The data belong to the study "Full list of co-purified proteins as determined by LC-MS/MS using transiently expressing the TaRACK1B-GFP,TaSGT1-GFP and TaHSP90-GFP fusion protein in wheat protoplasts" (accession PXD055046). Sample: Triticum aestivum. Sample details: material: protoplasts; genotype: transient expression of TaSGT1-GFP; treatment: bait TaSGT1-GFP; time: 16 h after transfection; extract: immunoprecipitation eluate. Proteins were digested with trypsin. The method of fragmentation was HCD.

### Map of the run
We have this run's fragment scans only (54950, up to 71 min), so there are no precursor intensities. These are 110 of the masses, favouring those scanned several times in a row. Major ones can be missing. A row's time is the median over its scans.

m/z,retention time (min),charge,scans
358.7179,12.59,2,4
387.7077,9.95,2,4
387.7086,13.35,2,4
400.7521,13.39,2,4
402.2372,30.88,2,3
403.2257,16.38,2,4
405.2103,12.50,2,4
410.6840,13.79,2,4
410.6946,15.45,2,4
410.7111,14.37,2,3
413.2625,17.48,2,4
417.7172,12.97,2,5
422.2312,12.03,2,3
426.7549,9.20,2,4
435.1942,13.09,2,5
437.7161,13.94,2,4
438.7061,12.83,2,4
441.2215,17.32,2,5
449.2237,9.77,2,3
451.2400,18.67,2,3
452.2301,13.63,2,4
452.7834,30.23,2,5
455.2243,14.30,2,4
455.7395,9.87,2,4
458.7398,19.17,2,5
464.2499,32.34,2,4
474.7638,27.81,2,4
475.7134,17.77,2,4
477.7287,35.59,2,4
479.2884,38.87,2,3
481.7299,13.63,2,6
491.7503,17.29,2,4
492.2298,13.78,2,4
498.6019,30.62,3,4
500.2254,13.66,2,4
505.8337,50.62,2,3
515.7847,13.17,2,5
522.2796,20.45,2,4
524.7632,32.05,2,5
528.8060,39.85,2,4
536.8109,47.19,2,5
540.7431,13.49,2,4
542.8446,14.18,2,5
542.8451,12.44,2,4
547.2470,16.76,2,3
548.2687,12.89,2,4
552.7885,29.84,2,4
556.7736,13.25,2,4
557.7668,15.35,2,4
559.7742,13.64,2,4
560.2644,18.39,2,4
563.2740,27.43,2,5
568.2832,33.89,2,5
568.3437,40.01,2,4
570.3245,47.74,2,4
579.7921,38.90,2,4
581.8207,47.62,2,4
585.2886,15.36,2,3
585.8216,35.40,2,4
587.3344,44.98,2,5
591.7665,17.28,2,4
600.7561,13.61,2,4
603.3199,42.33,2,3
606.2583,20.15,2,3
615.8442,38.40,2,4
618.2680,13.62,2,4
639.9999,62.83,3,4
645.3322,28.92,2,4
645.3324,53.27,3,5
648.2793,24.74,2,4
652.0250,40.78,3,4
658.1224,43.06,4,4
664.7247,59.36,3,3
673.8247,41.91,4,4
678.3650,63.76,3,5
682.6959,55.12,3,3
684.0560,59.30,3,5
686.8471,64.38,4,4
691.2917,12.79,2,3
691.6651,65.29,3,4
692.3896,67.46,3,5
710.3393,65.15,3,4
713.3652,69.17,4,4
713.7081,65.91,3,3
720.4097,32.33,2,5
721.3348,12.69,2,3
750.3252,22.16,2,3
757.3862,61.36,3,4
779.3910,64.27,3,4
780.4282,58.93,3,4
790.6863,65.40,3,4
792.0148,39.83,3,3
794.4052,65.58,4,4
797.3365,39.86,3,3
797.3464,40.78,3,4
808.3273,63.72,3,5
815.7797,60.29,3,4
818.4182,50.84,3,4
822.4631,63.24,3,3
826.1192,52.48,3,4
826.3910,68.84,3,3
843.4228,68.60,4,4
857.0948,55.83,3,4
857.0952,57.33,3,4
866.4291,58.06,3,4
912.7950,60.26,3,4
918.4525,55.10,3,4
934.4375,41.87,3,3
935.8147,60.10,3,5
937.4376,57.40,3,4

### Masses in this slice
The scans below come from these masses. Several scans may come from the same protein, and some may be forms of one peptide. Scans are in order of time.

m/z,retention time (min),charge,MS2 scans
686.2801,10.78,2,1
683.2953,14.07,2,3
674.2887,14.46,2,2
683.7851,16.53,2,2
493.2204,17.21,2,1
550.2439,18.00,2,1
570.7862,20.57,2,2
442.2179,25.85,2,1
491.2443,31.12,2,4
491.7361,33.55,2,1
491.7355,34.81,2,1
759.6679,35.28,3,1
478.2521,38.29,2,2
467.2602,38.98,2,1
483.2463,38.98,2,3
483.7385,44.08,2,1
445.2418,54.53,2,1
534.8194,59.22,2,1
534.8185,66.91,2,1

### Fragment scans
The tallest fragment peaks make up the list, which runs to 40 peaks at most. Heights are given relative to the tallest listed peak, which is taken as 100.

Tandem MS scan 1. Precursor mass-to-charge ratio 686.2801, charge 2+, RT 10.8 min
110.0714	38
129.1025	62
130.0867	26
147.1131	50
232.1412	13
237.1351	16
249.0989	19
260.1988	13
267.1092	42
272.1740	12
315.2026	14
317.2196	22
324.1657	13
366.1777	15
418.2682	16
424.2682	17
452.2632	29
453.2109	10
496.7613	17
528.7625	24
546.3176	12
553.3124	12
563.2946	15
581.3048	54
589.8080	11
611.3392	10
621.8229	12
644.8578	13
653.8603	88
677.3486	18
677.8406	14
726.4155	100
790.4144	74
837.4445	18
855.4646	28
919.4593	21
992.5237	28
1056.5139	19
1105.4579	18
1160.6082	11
Suggested sequence: EHNSSSGYYDGR (confidence 30%)
Protein: a variant or close relative of Ribulose bisphosphate carboxylase small subunit, chloroplastic 3 (RBCS3, P07398), if the peptide is right
Peaks accounted for:
110.0714	38	Imm-H
129.1025	62	?
130.0867	26	?
147.1131	50	?
232.1412	13	y2
237.1351	16	?
249.0989	19	b2-H2O
260.1988	13	?
267.1092	42	b2
272.1740	12	?
315.2026	14	?
317.2196	22	?
324.1657	13	?
366.1777	15	?
418.2682	16	?
424.2682	17	?
452.2632	29	?
453.2109	10	?
496.7613	17	?
528.7625	24	?
546.3176	12	?
553.3124	12	?
563.2946	15	?
581.3048	54	?
589.8080	11	?
611.3392	10	?
621.8229	12	?
644.8578	13	?
653.8603	88	?
677.3486	18	?
677.8406	14	?
726.4155	100	?
790.4144	74	?
837.4445	18	?
855.4646	28	?
919.4593	21	?
992.5237	28	?
1056.5139	19	?
1105.4579	18	y10
1160.6082	11	?
Another precursor seems to contribute: KSVHEPM(+15.99)QTGLK, charge 2, m/z 685.86; its peaks: y1 147.1131, y2 260.1988, b3 315.2026, y3 317.2196, y4 418.2682, b4 452.2632, b5 581.3048, y7 790.4144, y8 919.4593, y9 1056.5139

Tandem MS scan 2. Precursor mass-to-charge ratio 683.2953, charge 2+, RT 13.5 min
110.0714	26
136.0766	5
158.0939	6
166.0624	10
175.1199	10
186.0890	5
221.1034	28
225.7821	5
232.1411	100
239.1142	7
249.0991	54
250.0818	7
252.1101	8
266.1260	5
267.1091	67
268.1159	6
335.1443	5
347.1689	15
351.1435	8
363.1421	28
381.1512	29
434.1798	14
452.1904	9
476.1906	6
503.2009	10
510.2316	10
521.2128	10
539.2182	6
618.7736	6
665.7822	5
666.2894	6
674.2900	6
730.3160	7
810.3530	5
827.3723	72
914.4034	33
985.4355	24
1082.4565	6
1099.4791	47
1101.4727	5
Suggested sequence: EHNASPGYYDGR (confidence 99%)
Protein: Ribulose bisphosphate carboxylase small subunit, chloroplastic 3 (RBCS3, P07398)
Peaks accounted for:
110.0714	26	Imm-H
136.0766	5	Imm-Y
158.0939	6	y1-NH3
166.0624	10	?
175.1199	10	y1
186.0890	5	internal-NA
221.1034	28	?
225.7821	5	?
232.1411	100	y2
239.1142	7	a2
249.0991	54	b2-H2O
250.0818	7	?
252.1101	8	internal-HN
266.1260	5	?
267.1091	67	b2
268.1159	6	?
335.1443	5	?
347.1689	15	y3
351.1435	8	?
363.1421	28	b3-H2O
381.1512	29	b3
434.1798	14	b4-H2O
452.1904	9	b4
476.1906	6	?
503.2009	10	?
510.2316	10	y4
521.2128	10	b5-H2O
539.2182	6	b5
618.7736	6	y11²⁺
665.7822	5	?
666.2894	6	?
674.2900	6	prec-H2O²⁺
730.3160	7	y6
810.3530	5	y7-NH3
827.3723	72	y7
914.4034	33	y8
985.4355	24	y9
1082.4565	6	y10-NH3
1099.4791	47	y10
1101.4727	5	?

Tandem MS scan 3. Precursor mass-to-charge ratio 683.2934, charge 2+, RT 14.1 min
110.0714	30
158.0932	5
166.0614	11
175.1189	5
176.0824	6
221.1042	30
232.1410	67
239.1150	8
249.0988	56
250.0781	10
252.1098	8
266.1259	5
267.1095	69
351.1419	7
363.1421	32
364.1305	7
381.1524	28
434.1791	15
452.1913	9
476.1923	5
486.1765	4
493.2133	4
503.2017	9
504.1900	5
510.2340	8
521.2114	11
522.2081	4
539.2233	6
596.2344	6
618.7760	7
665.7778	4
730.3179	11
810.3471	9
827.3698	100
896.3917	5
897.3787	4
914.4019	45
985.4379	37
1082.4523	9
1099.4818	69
The same precursor as scan 2. The peaks in common include that scan's y2, y4, y6, y7, y8, y9, y10 and y11²⁺.
Suggested sequence: EHNASPGYYDGR (confidence 99%)
Protein: Ribulose bisphosphate carboxylase small subunit, chloroplastic 3 (RBCS3, P07398)
Peaks accounted for:
110.0714	30	Imm-H
158.0932	5	y1-NH3
166.0614	11	?
175.1189	5	y1
176.0824	6	?
221.1042	30	?
232.1410	67	y2
239.1150	8	a2
249.0988	56	b2-H2O
250.0781	10	?
252.1098	8	internal-HN
266.1259	5	?
267.1095	69	b2
351.1419	7	?
363.1421	32	b3-H2O
364.1305	7	?
381.1524	28	b3
434.1791	15	b4-H2O
452.1913	9	b4
476.1923	5	?
486.1765	4	?
493.2133	4	?
503.2017	9	?
504.1900	5	?
510.2340	8	y4
521.2114	11	b5-H2O
522.2081	4	?
539.2233	6	b5
596.2344	6	b11²⁺
618.7760	7	y11²⁺
665.7778	4	?
730.3179	11	y6
810.3471	9	y7-NH3
827.3698	100	y7
896.3917	5	y8-H2O
897.3787	4	y8-NH3
914.4019	45	y8
985.4379	37	y9
1082.4523	9	y10-NH3
1099.4818	69	y10

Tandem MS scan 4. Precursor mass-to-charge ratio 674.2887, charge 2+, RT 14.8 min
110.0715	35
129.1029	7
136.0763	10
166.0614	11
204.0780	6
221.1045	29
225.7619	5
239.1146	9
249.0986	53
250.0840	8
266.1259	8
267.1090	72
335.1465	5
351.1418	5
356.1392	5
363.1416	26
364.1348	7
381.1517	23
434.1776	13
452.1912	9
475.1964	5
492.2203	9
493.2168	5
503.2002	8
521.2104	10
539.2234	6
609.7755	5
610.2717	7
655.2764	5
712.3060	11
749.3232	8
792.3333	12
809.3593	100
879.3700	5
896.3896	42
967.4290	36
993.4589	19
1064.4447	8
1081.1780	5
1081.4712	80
Against scan 3, this peptide measures about 18.01 Da lighter. Recurring here: scan 3's b2, b3, b4 and b5. Shifted by that mass: that scan's y4 to 492.2203, y6 to 712.3060, y7 to 809.3593, y8 to 896.3896, y9 to 967.4290.
Suggested sequence: EHNASPGYYD(-18.01)GR (confidence 85%)
Protein: Ribulose bisphosphate carboxylase small subunit, chloroplastic 3 (RBCS3, P07398)
Peaks accounted for:
110.0715	35	Imm-H
129.1029	7	?
136.0763	10	Imm-Y
166.0614	11	?
204.0780	6	?
221.1045	29	?
225.7619	5	?
239.1146	9	a2
249.0986	53	b2-H2O
250.0840	8	?
266.1259	8	?
267.1090	72	b2
335.1465	5	?
351.1418	5	?
356.1392	5	?
363.1416	26	b3-H2O
364.1348	7	?
381.1517	23	b3
434.1776	13	b4-H2O
452.1912	9	b4
475.1964	5	y4-NH3
492.2203	9	y4
493.2168	5	?
503.2002	8	?
521.2104	10	b5-H2O
539.2234	6	b5
609.7755	5	?
610.2717	7	?
655.2764	5	?
712.3060	11	y6
749.3232	8	?
792.3333	12	y7-NH3
809.3593	100	y7
879.3700	5	y8-NH3
896.3896	42	y8
967.4290	36	y9
993.4589	19	?
1064.4447	8	y10-NH3
1081.1780	5	?
1081.4712	80	y10

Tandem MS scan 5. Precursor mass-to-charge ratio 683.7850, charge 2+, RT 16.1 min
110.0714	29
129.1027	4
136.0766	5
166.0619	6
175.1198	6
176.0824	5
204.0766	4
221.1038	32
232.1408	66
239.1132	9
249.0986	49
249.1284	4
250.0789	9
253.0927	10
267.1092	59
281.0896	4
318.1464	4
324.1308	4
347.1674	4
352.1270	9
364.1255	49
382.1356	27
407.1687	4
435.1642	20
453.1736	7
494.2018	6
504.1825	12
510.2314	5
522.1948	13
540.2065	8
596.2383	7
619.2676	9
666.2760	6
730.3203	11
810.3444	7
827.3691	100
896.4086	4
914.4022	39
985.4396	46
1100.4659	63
Compared with scan 2, the neutral mass is about 0.98 Da heavier. Recurring here: scan 2's y1, y2, y3, y4, y6, y7, y8 and y9. Shifted by that mass, divided by the ion's charge: that scan's b3 to 382.1356, b4 to 453.1736, b5 to 540.2065, y10 to 1100.4659, y11²⁺ to 619.2676.
Suggested sequence: EHN(+0.98)ASPGYYDGR (confidence 99%)
Protein: Ribulose bisphosphate carboxylase small subunit, chloroplastic 3 (RBCS3, P07398)
Peaks accounted for:
110.0714	29	Imm-H
129.1027	4	?
136.0766	5	Imm-Y
166.0619	6	?
175.1198	6	y1
176.0824	5	?
204.0766	4	?
221.1038	32	?
232.1408	66	y2
239.1132	9	a2
249.0986	49	b2-H2O
249.1284	4	?
250.0789	9	?
253.0927	10	internal-HN(+0.98)
267.1092	59	b2
281.0896	4	?
318.1464	4	internal-PGY
324.1308	4	internal-HN(+0.98)A
347.1674	4	y3
352.1270	9	?
364.1255	49	b3-H2O
382.1356	27	b3
407.1687	4	?
435.1642	20	b4-H2O
453.1736	7	b4
494.2018	6	?
504.1825	12	?
510.2314	5	y4
522.1948	13	b5-H2O
540.2065	8	b5
596.2383	7	internal-PGYYD
619.2676	9	y11²⁺
666.2760	6	?
730.3203	11	y6
810.3444	7	y7-NH3
827.3691	100	y7
896.4086	4	?
914.4022	39	y8
985.4396	46	y9
1100.4659	63	y10

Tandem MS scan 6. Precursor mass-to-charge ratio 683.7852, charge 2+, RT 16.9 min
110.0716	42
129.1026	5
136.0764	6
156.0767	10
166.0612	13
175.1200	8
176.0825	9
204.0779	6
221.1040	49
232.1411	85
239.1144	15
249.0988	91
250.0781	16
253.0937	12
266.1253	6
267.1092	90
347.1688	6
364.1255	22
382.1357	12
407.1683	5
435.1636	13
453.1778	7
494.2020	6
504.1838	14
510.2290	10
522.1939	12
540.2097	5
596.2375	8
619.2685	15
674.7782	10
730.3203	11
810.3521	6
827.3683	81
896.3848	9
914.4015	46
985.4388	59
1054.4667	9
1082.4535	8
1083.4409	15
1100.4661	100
The same precursor as scan 5. Shared peaks include scan 5's y3, y4, y6, y7, y8, y9, y10 and y11²⁺.
Suggested sequence: EHN(+0.98)ASPGYYDGR (confidence 99%)
Protein: Ribulose bisphosphate carboxylase small subunit, chloroplastic 3 (RBCS3, P07398)
Peaks accounted for:
110.0716	42	Imm-H
129.1026	5	?
136.0764	6	Imm-Y
156.0767	10	?
166.0612	13	?
175.1200	8	y1
176.0825	9	?
204.0779	6	?
221.1040	49	?
232.1411	85	y2
239.1144	15	a2
249.0988	91	b2-H2O
250.0781	16	?
253.0937	12	internal-HN(+0.98)
266.1253	6	?
267.1092	90	b2
347.1688	6	y3
364.1255	22	b3-H2O
382.1357	12	b3
407.1683	5	?
435.1636	13	b4-H2O
453.1778	7	b4
494.2020	6	?
504.1838	14	?
510.2290	10	y4
522.1939	12	b5-H2O
540.2097	5	b5
596.2375	8	internal-PGYYD
619.2685	15	y11²⁺
674.7782	10	prec-H2O²⁺
730.3203	11	y6
810.3521	6	y7-NH3
827.3683	81	y7
896.3848	9	y8-H2O
914.4015	46	y8
985.4388	59	y9
1054.4667	9	?
1082.4535	8	y10-H2O
1083.4409	15	y10-NH3
1100.4661	100	y10

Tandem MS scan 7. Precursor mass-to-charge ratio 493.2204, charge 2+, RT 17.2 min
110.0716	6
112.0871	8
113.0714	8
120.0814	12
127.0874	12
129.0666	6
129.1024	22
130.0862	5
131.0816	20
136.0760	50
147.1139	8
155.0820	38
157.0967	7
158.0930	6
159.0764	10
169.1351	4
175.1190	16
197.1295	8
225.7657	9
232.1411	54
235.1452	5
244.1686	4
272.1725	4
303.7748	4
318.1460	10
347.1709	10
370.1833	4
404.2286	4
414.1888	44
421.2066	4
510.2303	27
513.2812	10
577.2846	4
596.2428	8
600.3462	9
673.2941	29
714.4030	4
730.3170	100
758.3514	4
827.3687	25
Against scan 3, the neutral mass is about 380.15 Da lighter. Shared peaks include scan 3's y1, y2, y4, y6 and y7. Moved by the same mass: that scan's b5 to 159.0764 (b2 here).
Suggested sequence: ASPGYYDGR (confidence 99%)
Protein: Ribulose bisphosphate carboxylase small subunit, chloroplastic 3 (RBCS3, P07398)
Peaks accounted for:
110.0716	6	?
112.0871	8	Imm-R-NH3
113.0714	8	?
120.0814	12	?
127.0874	12	internal-PG-CO
129.0666	6	?
129.1024	22	?
130.0862	5	?
131.0816	20	a2
136.0760	50	Imm-Y
147.1139	8	?
155.0820	38	internal-PG
157.0967	7	?
158.0930	6	y1-NH3
159.0764	10	b2
169.1351	4	?
175.1190	16	y1
197.1295	8	?
225.7657	9	?
232.1411	54	y2
235.1452	5	?
244.1686	4	?
272.1725	4	?
303.7748	4	?
318.1460	10	internal-PGY
347.1709	10	y3
370.1833	4	?
404.2286	4	?
414.1888	44	y7²⁺
421.2066	4	?
510.2303	27	y4
513.2812	10	?
577.2846	4	?
596.2428	8	?
600.3462	9	?
673.2941	29	y5
714.4030	4	?
730.3170	100	y6
758.3514	4	?
827.3687	25	y7

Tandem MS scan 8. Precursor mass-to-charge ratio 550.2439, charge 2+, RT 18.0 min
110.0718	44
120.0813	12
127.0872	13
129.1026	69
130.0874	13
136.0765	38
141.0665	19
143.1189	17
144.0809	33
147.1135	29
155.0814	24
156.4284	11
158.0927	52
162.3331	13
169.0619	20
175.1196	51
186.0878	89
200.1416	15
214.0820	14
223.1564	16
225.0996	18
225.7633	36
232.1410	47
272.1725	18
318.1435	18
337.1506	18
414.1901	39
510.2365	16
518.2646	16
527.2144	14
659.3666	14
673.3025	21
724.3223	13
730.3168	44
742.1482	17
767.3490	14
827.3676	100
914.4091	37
Relative to scan 7, the neutral mass is about 114.05 Da heavier. The peaks in common include that scan's y1, y2, y4, y5, y6, y7 and y7²⁺.
Suggested sequence: NASPGYYDGR (confidence 99%)
Protein: Ribulose bisphosphate carboxylase small subunit, chloroplastic 3 (RBCS3, P07398)
Peaks accounted for:
110.0718	44	?
120.0813	12	?
127.0872	13	internal-PG-CO
129.1026	69	?
130.0874	13	?
136.0765	38	Imm-Y
141.0665	19	?
143.1189	17	?
144.0809	33	?
147.1135	29	?
155.0814	24	internal-PG
156.4284	11	?
158.0927	52	a2
162.3331	13	?
169.0619	20	b2-NH3
175.1196	51	y1
186.0878	89	b2
200.1416	15	?
214.0820	14	?
223.1564	16	?
225.0996	18	?
225.7633	36	?
232.1410	47	y2
272.1725	18	?
318.1435	18	internal-PGY
337.1506	18	y5²⁺
414.1901	39	y7²⁺
510.2365	16	y4
518.2646	16	?
527.2144	14	?
659.3666	14	?
673.3025	21	y5
724.3223	13	?
730.3168	44	y6
742.1482	17	?
767.3490	14	?
827.3676	100	y7
914.4091	37	y8

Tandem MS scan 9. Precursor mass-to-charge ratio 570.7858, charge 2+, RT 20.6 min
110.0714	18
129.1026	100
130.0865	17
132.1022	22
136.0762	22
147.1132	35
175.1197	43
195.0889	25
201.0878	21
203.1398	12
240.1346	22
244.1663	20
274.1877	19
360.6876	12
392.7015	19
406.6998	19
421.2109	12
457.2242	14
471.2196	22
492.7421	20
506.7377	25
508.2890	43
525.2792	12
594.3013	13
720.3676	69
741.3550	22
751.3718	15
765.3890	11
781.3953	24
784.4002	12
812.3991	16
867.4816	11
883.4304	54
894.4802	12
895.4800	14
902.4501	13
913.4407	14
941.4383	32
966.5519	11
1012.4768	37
Suggested sequence: KEYPDAYVR (confidence 99%)
Protein: Ribulose bisphosphate carboxylase small subunit, chloroplastic 3 (RBCS3, P07398) (or a close relative)
Peaks accounted for:
110.0714	18	?
129.1026	100	?
130.0865	17	?
132.1022	22	?
136.0762	22	Imm-Y
147.1132	35	?
175.1197	43	y1
195.0889	25	?
201.0878	21	?
203.1398	12	?
240.1346	22	b2-H2O
244.1663	20	?
274.1877	19	y2
360.6876	12	y6²⁺
392.7015	19	?
406.6998	19	?
421.2109	12	b3
457.2242	14	?
471.2196	22	?
492.7421	20	?
506.7377	25	y8²⁺
508.2890	43	y4
525.2792	12	?
594.3013	13	?
720.3676	69	y6
741.3550	22	?
751.3718	15	?
765.3890	11	?
781.3953	24	?
784.4002	12	?
812.3991	16	?
867.4816	11	?
883.4304	54	y7
894.4802	12	?
895.4800	14	?
902.4501	13	?
913.4407	14	?
941.4383	32	?
966.5519	11	?
1012.4768	37	y8

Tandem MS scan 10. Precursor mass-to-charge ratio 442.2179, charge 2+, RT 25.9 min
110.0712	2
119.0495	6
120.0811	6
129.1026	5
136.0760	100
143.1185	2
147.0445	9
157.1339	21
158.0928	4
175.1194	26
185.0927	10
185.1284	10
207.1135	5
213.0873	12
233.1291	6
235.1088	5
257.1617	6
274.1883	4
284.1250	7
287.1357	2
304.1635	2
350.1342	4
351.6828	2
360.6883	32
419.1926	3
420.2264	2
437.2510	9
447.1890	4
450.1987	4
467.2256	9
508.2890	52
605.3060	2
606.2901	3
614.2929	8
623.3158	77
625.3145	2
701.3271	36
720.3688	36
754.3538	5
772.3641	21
Against scan 9, the neutral mass is about 257.14 Da lighter. Recurring here: scan 9's y1, y2, y4, y6 and y6²⁺.
Suggested sequence: YPDAYVR (confidence 99%)
Protein: Ribulose bisphosphate carboxylase small subunit, chloroplastic 3 (RBCS3, P07398) (or a close relative)
Peaks accounted for:
110.0712	2	?
119.0495	6	?
120.0811	6	?
129.1026	5	?
136.0760	100	Imm-Y
143.1185	2	?
147.0445	9	?
157.1339	21	?
158.0928	4	y1-NH3
175.1194	26	y1
185.0927	10	internal-PD-CO
185.1284	10	?
207.1135	5	internal-AY-CO
213.0873	12	internal-PD
233.1291	6	a2
235.1088	5	internal-AY
257.1617	6	y2-NH3
274.1883	4	y2
284.1250	7	internal-PDA
287.1357	2	?
304.1635	2	?
350.1342	4	internal-DAY
351.6828	2	y6-H2O²⁺
360.6883	32	y6²⁺
419.1926	3	a4
420.2264	2	y3-NH3
437.2510	9	y3
447.1890	4	b4
450.1987	4	?
467.2256	9	?
508.2890	52	y4
605.3060	2	y5-H2O
606.2901	3	y5-NH3
614.2929	8	?
623.3158	77	y5
625.3145	2	?
701.3271	36	?
720.3688	36	y6
754.3538	5	?
772.3641	21	?

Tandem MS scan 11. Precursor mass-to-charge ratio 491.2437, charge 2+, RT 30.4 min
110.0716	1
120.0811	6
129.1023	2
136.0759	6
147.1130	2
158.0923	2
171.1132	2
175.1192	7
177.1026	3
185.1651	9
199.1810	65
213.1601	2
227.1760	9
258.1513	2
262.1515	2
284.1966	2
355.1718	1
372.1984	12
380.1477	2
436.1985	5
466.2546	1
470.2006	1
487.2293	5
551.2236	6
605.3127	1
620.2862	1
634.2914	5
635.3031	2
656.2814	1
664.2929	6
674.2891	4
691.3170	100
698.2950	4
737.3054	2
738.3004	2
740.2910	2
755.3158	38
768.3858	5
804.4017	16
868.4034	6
Suggested sequence: IIGFDNM(+15.99)R (confidence 99%)
Protein: Ribulose bisphosphate carboxylase small subunit, chloroplastic 3 (RBCS3, P07398)
Peaks accounted for:
110.0716	1	?
120.0811	6	Imm-F
129.1023	2	?
136.0759	6	?
147.1130	2	?
158.0923	2	y1-NH3
171.1132	2	internal-IG
175.1192	7	y1
177.1026	3	?
185.1651	9	?
199.1810	65	a2
213.1601	2	?
227.1760	9	b2
258.1513	2	?
262.1515	2	?
284.1966	2	b3
355.1718	1	?
372.1984	12	y3-CH4SO
380.1477	2	?
436.1985	5	y3
466.2546	1	?
470.2006	1	?
487.2293	5	y4-CH4SO
551.2236	6	y4
605.3127	1	?
620.2862	1	?
634.2914	5	y5-CH4SO
635.3031	2	?
656.2814	1	?
664.2929	6	?
674.2891	4	?
691.3170	100	y6-CH4SO
698.2950	4	y5
737.3054	2	y6-H2O
738.3004	2	?
740.2910	2	?
755.3158	38	y6
768.3858	5	?
804.4017	16	y7-CH4SO
868.4034	6	y7

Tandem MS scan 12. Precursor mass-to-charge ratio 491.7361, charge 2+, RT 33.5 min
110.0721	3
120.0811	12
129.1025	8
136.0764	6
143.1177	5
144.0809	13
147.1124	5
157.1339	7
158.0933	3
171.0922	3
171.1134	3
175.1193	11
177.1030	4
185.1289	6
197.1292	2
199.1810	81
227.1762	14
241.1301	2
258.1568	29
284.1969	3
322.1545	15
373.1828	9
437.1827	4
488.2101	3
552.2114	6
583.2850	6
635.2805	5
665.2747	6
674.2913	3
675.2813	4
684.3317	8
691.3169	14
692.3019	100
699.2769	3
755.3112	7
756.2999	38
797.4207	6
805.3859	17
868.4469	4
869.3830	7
Relative to scan 11, this peptide measures about 0.98 Da heavier. Shared peaks include that scan's b2, b3 and y1. Shifted by that mass: that scan's y3 to 437.1827, y4 to 552.2114, y5 to 699.2769, y6 to 756.2999, y7 to 869.3830.
Suggested sequence: IIGFDN(+0.98)M(+15.99)R (confidence 99%)
Protein: Ribulose bisphosphate carboxylase small subunit, chloroplastic 3 (RBCS3, P07398)
Peaks accounted for:
110.0721	3	?
120.0811	12	Imm-F
129.1025	8	?
136.0764	6	?
143.1177	5	internal-IG-CO
144.0809	13	?
147.1124	5	?
157.1339	7	?
158.0933	3	y1-NH3
171.0922	3	?
171.1134	3	internal-IG
175.1193	11	y1
177.1030	4	?
185.1289	6	?
197.1292	2	?
199.1810	81	a2
227.1762	14	b2
241.1301	2	?
258.1568	29	y2-CH4SO
284.1969	3	b3
322.1545	15	y2
373.1828	9	y3-CH4SO
437.1827	4	y3
488.2101	3	y4-CH4SO
552.2114	6	y4
583.2850	6	?
635.2805	5	y5-CH4SO
665.2747	6	?
674.2913	3	?
675.2813	4	?
684.3317	8	?
691.3169	14	?
692.3019	100	y6-CH4SO
699.2769	3	y5
755.3112	7	?
756.2999	38	y6
797.4207	6	?
805.3859	17	y7-CH4SO
868.4469	4	?
869.3830	7	y7

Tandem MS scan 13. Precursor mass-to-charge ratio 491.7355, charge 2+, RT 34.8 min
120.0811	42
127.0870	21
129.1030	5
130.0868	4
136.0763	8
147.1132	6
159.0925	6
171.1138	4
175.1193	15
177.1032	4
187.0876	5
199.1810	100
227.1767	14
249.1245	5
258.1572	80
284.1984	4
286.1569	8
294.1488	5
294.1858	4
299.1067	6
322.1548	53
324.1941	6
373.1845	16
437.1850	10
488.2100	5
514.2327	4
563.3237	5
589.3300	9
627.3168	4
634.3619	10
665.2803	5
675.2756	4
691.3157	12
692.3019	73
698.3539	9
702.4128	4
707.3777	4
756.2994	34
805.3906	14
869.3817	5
Same precursor as scan 12. Recurring here: scan 12's b2, b3, y1, y2, y3, y6 and y7.
Suggested sequence: IIGFDN(+0.98)M(+15.99)R (confidence 99%)
Protein: Ribulose bisphosphate carboxylase small subunit, chloroplastic 3 (RBCS3, P07398)
Peaks accounted for:
120.0811	42	Imm-F
127.0870	21	?
129.1030	5	?
130.0868	4	?
136.0763	8	?
147.1132	6	?
159.0925	6	?
171.1138	4	internal-IG
175.1193	15	y1
177.1032	4	?
187.0876	5	?
199.1810	100	a2
227.1767	14	b2
249.1245	5	?
258.1572	80	y2-CH4SO
284.1984	4	b3
286.1569	8	?
294.1488	5	?
294.1858	4	?
299.1067	6	?
322.1548	53	y2
324.1941	6	?
373.1845	16	y3-CH4SO
437.1850	10	y3
488.2100	5	y4-CH4SO
514.2327	4	?
563.3237	5	?
589.3300	9	?
627.3168	4	?
634.3619	10	?
665.2803	5	?
675.2756	4	?
691.3157	12	?
692.3019	73	y6-CH4SO
698.3539	9	?
702.4128	4	?
707.3777	4	?
756.2994	34	y6
805.3906	14	y7-CH4SO
869.3817	5	y7

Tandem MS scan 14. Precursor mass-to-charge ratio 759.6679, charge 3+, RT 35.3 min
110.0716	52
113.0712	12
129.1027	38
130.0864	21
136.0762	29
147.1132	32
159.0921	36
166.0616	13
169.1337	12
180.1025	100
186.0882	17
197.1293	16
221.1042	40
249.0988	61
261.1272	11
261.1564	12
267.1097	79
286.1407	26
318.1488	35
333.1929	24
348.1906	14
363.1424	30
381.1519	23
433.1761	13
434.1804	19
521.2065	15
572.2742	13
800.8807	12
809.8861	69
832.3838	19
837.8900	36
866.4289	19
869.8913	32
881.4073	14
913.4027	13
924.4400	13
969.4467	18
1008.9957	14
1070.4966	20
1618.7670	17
Suggested sequence: EHNASPGYYDGRYWTM(+15.99)WK (confidence 90%)
Protein: Ribulose bisphosphate carboxylase small subunit, chloroplastic 3 (RBCS3, P07398)
Peaks accounted for:
110.0716	52	Imm-H
113.0712	12	?
129.1027	38	y1-H2O
130.0864	21	y1-NH3
136.0762	29	Imm-Y
147.1132	32	y1
159.0921	36	Imm-W
166.0616	13	?
169.1337	12	?
180.1025	100	?
186.0882	17	internal-NA
197.1293	16	?
221.1042	40	?
249.0988	61	b2-H2O
261.1272	11	?
261.1564	12	?
267.1097	79	b2
286.1407	26	?
318.1488	35	?
333.1929	24	y2
348.1906	14	?
363.1424	30	b3-H2O
381.1519	23	b3
433.1761	13	?
434.1804	19	b4-H2O
521.2065	15	b5-H2O
572.2742	13	y8²⁺
800.8807	12	?
809.8861	69	?
832.3838	19	?
837.8900	36	y13-CH4SO²⁺
866.4289	19	?
869.8913	32	y13²⁺
881.4073	14	y14-CH4SO²⁺
913.4027	13	y14²⁺
924.4400	13	?
969.4467	18	?
1008.9957	14	?
1070.4966	20	?
1618.7670	17	?
Another precursor seems to contribute: IM(+15.99)GLDLPSGGHLTHGYYTSGGK, charge 3, m/z 759.70; its peaks: b2 261.1272, y3 261.1564, b3 318.1488, y4 348.1906, y8 832.3838, y9 969.4467, y10 1070.4966, y16 1618.7670

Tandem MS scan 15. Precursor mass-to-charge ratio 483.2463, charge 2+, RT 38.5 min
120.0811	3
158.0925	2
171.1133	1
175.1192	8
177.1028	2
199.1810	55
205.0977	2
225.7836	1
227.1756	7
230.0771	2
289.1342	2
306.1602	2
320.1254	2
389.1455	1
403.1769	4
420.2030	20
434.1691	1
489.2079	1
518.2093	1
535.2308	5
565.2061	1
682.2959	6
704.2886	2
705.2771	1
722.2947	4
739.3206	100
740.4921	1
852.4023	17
Compared with scan 11, this peptide measures about 15.99 Da lighter. Shared peaks include that scan's b2 and y1. Moved by the same mass: scan 11's y3 to 420.2030, y4 to 535.2308, y5 to 682.2959, y6 to 739.3206, y7 to 852.4023.
Suggested sequence: IIGFDNMR (confidence 99%)
Protein: Ribulose bisphosphate carboxylase small subunit, chloroplastic 3 (RBCS3, P07398)
Peaks accounted for:
120.0811	3	Imm-F
158.0925	2	y1-NH3
171.1133	1	internal-IG
175.1192	8	y1
177.1028	2	internal-GF-CO
199.1810	55	a2
205.0977	2	internal-GF
225.7836	1	?
227.1756	7	b2
230.0771	2	internal-DN
289.1342	2	y2-NH3
306.1602	2	y2
320.1254	2	internal-GFD
389.1455	1	?
403.1769	4	y3-NH3
420.2030	20	y3
434.1691	1	internal-GFDN
489.2079	1	?
518.2093	1	?
535.2308	5	y4
565.2061	1	?
682.2959	6	y5
704.2886	2	?
705.2771	1	?
722.2947	4	y6-NH3
739.3206	100	y6
740.4921	1	?
852.4023	17	y7

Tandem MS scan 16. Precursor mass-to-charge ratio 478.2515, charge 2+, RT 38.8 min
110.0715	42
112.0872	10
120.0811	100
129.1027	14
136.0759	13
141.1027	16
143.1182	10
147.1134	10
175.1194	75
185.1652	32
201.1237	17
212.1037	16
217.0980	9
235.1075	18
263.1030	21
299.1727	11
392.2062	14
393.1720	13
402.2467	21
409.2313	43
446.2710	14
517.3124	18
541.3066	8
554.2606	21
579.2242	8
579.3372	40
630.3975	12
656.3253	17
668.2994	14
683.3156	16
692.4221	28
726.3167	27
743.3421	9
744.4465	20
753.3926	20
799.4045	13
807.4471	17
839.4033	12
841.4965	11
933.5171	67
Suggested sequence: VIGFDNLR with a sodium ion in place of a proton (+21.982 Da); the site is not settled (confidence 90%)
Protein: a variant or close relative of Ribulose bisphosphate carboxylase small subunit, chloroplastic 3 (RBCS3, P07398)
Peaks accounted for:
110.0715	42	?
112.0872	10	Imm-R-NH3
120.0811	100	Imm-F
129.1027	14	?
136.0759	13	?
141.1027	16	?
143.1182	10	?
147.1134	10	?
175.1194	75	y1
185.1652	32	a2
201.1237	17	?
212.1037	16	?
217.0980	9	?
235.1075	18	?
263.1030	21	?
299.1727	11	?
392.2062	14	?
393.1720	13	?
402.2467	21	y3
409.2313	43	?
446.2710	14	?
517.3124	18	?
541.3066	8	?
554.2606	21	b5
579.2242	8	?
579.3372	40	?
630.3975	12	?
656.3253	17	?
668.2994	14	b6
683.3156	16	?
692.4221	28	?
726.3167	27	y6-NH3
743.3421	9	y6
744.4465	20	?
753.3926	20	?
799.4045	13	?
807.4471	17	?
839.4033	12	y7-NH3
841.4965	11	?
933.5171	67	?

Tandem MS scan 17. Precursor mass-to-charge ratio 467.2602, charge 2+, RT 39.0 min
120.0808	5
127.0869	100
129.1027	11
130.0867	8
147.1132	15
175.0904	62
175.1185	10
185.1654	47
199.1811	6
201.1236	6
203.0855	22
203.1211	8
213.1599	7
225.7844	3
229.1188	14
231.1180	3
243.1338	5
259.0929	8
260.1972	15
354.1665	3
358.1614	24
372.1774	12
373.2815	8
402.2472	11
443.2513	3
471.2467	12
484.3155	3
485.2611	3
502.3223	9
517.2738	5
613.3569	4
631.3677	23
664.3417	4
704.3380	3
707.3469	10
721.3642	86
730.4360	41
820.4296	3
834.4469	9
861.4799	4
Compared with scan 16, this peptide measures about 21.98 Da lighter. Shared peaks include that scan's y1 and y3. Shifted by that mass: that scan's y6 to 721.3642.
Suggested sequence: VIGFDNLR (confidence 98%)
Protein: a variant or close relative of Ribulose bisphosphate carboxylase small subunit, chloroplastic 3 (RBCS3, P07398)
Peaks accounted for:
120.0808	5	Imm-F
127.0869	100	?
129.1027	11	?
130.0867	8	?
147.1132	15	?
175.0904	62	?
175.1185	10	y1
185.1654	47	a2
199.1811	6	?
201.1236	6	?
203.0855	22	?
203.1211	8	?
213.1599	7	b2
225.7844	3	?
229.1188	14	?
231.1180	3	?
243.1338	5	?
259.0929	8	?
260.1972	15	?
354.1665	3	?
358.1614	24	?
372.1774	12	?
373.2815	8	?
402.2472	11	y3
443.2513	3	?
471.2467	12	?
484.3155	3	?
485.2611	3	?
502.3223	9	?
517.2738	5	y4
613.3569	4	?
631.3677	23	?
664.3417	4	y5
704.3380	3	y6-NH3
707.3469	10	?
721.3642	86	y6
730.4360	41	?
820.4296	3	?
834.4469	9	y7
861.4799	4	?
Another precursor seems to contribute: AMVEELLK, charge 2, m/z 466.76; its peaks: y1 147.1132, b2 203.0855, y2 260.1972, y3 373.2815, y4 502.3223, y5 631.3677, y6 730.4360, y7 861.4799

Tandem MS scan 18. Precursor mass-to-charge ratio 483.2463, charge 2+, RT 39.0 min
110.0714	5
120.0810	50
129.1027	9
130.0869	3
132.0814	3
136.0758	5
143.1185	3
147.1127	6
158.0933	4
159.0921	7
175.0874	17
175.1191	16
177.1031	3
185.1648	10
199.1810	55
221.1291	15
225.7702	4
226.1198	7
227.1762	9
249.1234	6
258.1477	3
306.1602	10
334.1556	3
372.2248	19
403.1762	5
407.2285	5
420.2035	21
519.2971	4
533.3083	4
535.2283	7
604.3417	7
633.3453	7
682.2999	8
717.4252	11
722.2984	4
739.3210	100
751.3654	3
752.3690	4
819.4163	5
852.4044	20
The same precursor as scan 15. Shared peaks include that scan's b2, y1, y2, y3, y4, y5, y6 and y7.
Suggested sequence: IIGFDNMR (confidence 99%)
Protein: Ribulose bisphosphate carboxylase small subunit, chloroplastic 3 (RBCS3, P07398)
Peaks accounted for:
110.0714	5	?
120.0810	50	Imm-F
129.1027	9	?
130.0869	3	?
132.0814	3	?
136.0758	5	?
143.1185	3	?
147.1127	6	?
158.0933	4	y1-NH3
159.0921	7	?
175.0874	17	?
175.1191	16	y1
177.1031	3	?
185.1648	10	?
199.1810	55	a2
221.1291	15	?
225.7702	4	?
226.1198	7	?
227.1762	9	b2
249.1234	6	?
258.1477	3	?
306.1602	10	y2
334.1556	3	?
372.2248	19	?
403.1762	5	y3-NH3
407.2285	5	?
420.2035	21	y3
519.2971	4	?
533.3083	4	?
535.2283	7	y4
604.3417	7	?
633.3453	7	?
682.2999	8	y5
717.4252	11	?
722.2984	4	y6-NH3
739.3210	100	y6
751.3654	3	?
752.3690	4	?
819.4163	5	?
852.4044	20	y7

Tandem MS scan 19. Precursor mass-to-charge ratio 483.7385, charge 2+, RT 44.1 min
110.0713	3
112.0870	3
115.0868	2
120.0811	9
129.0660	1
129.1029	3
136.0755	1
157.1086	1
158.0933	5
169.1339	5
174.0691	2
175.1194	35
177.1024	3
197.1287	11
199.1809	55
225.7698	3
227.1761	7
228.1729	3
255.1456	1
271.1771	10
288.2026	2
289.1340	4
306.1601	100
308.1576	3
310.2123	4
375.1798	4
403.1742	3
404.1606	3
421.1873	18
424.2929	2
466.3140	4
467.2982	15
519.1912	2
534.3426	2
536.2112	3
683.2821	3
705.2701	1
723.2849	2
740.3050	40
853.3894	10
Relative to scan 15, this peptide measures about 0.98 Da heavier. The peaks in common include scan 15's b2, y1 and y2. Shifted by that mass: scan 15's y3 to 421.1873, y4 to 536.2112, y5 to 683.2821, y6 to 740.3050, y7 to 853.3894.
Suggested sequence: IIGFDN(+0.98)MR (confidence 99%)
Protein: Ribulose bisphosphate carboxylase small subunit, chloroplastic 3 (RBCS3, P07398)
Peaks accounted for:
110.0713	3	?
112.0870	3	Imm-R-NH3
115.0868	2	?
120.0811	9	Imm-F
129.0660	1	?
129.1029	3	?
136.0755	1	?
157.1086	1	y1-H2O
158.0933	5	y1-NH3
169.1339	5	?
174.0691	2	?
175.1194	35	y1
177.1024	3	?
197.1287	11	?
199.1809	55	a2
225.7698	3	?
227.1761	7	b2
228.1729	3	?
255.1456	1	?
271.1771	10	?
288.2026	2	?
289.1340	4	y2-NH3
306.1601	100	y2
308.1576	3	?
310.2123	4	?
375.1798	4	?
403.1742	3	y3-H2O
404.1606	3	y3-NH3
421.1873	18	y3
424.2929	2	?
466.3140	4	?
467.2982	15	?
519.1912	2	y4-NH3
534.3426	2	?
536.2112	3	y4
683.2821	3	y5
705.2701	1	?
723.2849	2	y6-NH3
740.3050	40	y6
853.3894	10	y7

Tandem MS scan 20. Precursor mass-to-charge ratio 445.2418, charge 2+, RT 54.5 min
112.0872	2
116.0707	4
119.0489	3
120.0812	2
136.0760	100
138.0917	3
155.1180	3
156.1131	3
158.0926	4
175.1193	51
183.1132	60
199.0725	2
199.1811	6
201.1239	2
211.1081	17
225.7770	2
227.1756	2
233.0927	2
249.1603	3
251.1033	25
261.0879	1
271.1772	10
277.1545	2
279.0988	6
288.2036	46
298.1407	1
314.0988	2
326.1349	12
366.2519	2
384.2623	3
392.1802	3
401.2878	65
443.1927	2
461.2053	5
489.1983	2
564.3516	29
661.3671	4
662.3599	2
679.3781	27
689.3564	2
Suggested sequence: (-17.03)-QVDYLIR (confidence 99%)
Protein: Ribulose bisphosphate carboxylase small subunit, chloroplastic 3 (RBCS3, P07398) (or a close relative)
Peaks accounted for:
112.0872	2	Imm-R-NH3
116.0707	4	?
119.0489	3	?
120.0812	2	?
136.0760	100	Imm-Y
138.0917	3	?
155.1180	3	?
156.1131	3	?
158.0926	4	y1-NH3
175.1193	51	y1
183.1132	60	a2
199.0725	2	?
199.1811	6	internal-LI-CO
201.1239	2	?
211.1081	17	b2
225.7770	2	?
227.1756	2	internal-LI
233.0927	2	?
249.1603	3	internal-YL-CO
251.1033	25	internal-DY-CO
261.0879	1	?
271.1772	10	y2-NH3
277.1545	2	internal-YL
279.0988	6	internal-DY
288.2036	46	y2
298.1407	1	a3
314.0988	2	?
326.1349	12	b3
366.2519	2	?
384.2623	3	y3-NH3
392.1802	3	internal-DYL
401.2878	65	y3
443.1927	2	?
461.2053	5	a4
489.1983	2	b4
564.3516	29	y4
661.3671	4	y5-H2O
662.3599	2	?
679.3781	27	y5
689.3564	2	?

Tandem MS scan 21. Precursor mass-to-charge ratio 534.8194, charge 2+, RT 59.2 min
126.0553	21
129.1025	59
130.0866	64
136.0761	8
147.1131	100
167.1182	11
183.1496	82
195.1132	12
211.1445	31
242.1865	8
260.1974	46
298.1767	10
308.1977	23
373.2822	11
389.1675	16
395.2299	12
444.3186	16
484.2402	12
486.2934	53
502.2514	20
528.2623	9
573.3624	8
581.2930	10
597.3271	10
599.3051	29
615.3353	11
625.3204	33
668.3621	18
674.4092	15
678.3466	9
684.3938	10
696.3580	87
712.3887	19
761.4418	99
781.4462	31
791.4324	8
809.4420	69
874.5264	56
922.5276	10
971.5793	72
Suggested sequence: PPLSTEALLK (confidence 99%)
Protein: Ribulose bisphosphate carboxylase small subunit, chloroplastic 3 (RBCS3, P07398) (or a close relative)
Peaks accounted for:
126.0553	21	?
129.1025	59	y1-H2O
130.0866	64	y1-NH3
136.0761	8	?
147.1131	100	y1
167.1182	11	a2
183.1496	82	internal-PL-CO
195.1132	12	b2
211.1445	31	internal-PL
242.1865	8	y2-H2O
260.1974	46	y2
298.1767	10	internal-PLS
308.1977	23	b3
373.2822	11	y3
389.1675	16	internal-STEA
395.2299	12	b4
444.3186	16	y4
484.2402	12	?
486.2934	53	y9²⁺
502.2514	20	?
528.2623	9	?
573.3624	8	y5
581.2930	10	?
597.3271	10	a6
599.3051	29	internal-PLSTEA
615.3353	11	?
625.3204	33	b6
668.3621	18	a7
674.4092	15	y6
678.3466	9	b7-H2O
684.3938	10	?
696.3580	87	b7
712.3887	19	?
761.4418	99	y7
781.4462	31	a8
791.4324	8	b8-H2O
809.4420	69	b8
874.5264	56	y8
922.5276	10	b9
971.5793	72	y9

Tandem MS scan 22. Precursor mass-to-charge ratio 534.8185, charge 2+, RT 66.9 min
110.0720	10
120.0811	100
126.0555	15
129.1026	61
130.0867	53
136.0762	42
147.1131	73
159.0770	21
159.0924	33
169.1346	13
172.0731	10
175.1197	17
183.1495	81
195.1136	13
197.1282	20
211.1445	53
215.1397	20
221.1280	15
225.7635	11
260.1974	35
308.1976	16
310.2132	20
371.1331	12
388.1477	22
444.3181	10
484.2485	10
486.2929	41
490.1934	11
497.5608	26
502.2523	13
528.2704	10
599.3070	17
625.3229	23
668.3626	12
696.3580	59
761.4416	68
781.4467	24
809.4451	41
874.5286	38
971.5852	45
The same precursor as scan 21, but 8 min later. Recurring here: that scan's b8, y1, y2, y4, y7, y8, y9 and y9²⁺.
Suggested sequence: PPLSTEALLK (confidence 99%)
Protein: Ribulose bisphosphate carboxylase small subunit, chloroplastic 3 (RBCS3, P07398) (or a close relative)
Peaks accounted for:
110.0720	10	?
120.0811	100	?
126.0555	15	?
129.1026	61	y1-H2O
130.0867	53	y1-NH3
136.0762	42	?
147.1131	73	y1
159.0770	21	?
159.0924	33	?
169.1346	13	?
172.0731	10	?
175.1197	17	?
183.1495	81	internal-PL-CO
195.1136	13	b2
197.1282	20	?
211.1445	53	internal-PL
215.1397	20	?
221.1280	15	?
225.7635	11	?
260.1974	35	y2
308.1976	16	b3
310.2132	20	?
371.1331	12	?
388.1477	22	?
444.3181	10	y4
484.2485	10	?
486.2929	41	y9²⁺
490.1934	11	?
497.5608	26	?
502.2523	13	?
528.2704	10	internal-PLSTE
599.3070	17	internal-PLSTEA
625.3229	23	b6
668.3626	12	a7
696.3580	59	b7
761.4416	68	y7
781.4467	24	a8
809.4451	41	b8
874.5286	38	y8
971.5852	45	y9

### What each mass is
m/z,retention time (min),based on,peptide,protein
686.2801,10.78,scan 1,EHNSSSGYYDGR (only a guess),"a variant or close relative of RBCS3, if the peptide is right"
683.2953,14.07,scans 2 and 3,EHNASPGYYDGR,RBCS3
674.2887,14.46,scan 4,EHNASPGYYD(-18.01)GR,RBCS3
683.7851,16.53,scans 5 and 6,EHN(+0.98)ASPGYYDGR,RBCS3
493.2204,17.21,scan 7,ASPGYYDGR,RBCS3
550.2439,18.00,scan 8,NASPGYYDGR,RBCS3
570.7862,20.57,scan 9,KEYPDAYVR,RBCS3 (or a close relative)
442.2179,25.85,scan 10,YPDAYVR,RBCS3 (or a close relative)
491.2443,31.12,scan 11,IIGFDNM(+15.99)R,RBCS3
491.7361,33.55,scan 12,IIGFDN(+0.98)M(+15.99)R,RBCS3
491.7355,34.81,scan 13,IIGFDN(+0.98)M(+15.99)R,RBCS3
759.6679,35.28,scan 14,EHNASPGYYDGRYWTM(+15.99)WK,RBCS3
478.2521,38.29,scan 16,VIGFDNLR with a sodium ion in place of a proton (+21.982 Da) (unlocalised),a variant or close relative of RBCS3
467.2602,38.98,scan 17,VIGFDNLR,a variant or close relative of RBCS3
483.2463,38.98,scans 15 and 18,IIGFDNMR,RBCS3
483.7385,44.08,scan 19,IIGFDN(+0.98)MR,RBCS3
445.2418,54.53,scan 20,(-17.03)-QVDYLIR,RBCS3 (or a close relative)
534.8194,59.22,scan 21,PPLSTEALLK,RBCS3 (or a close relative)
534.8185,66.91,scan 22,PPLSTEALLK,RBCS3 (or a close relative)

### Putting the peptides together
- Scans 2, 3, 4, 5, 6, 7, 8, 9, 10, 11, 12, 13, 14, 15, 16, 17, 18, 19, 20, 21 and 22: 10 peptides of Ribulose bisphosphate carboxylase small subunit, chloroplastic 3 (RBCS3, P07398) or of its close relatives. Scan 1 may belong here too.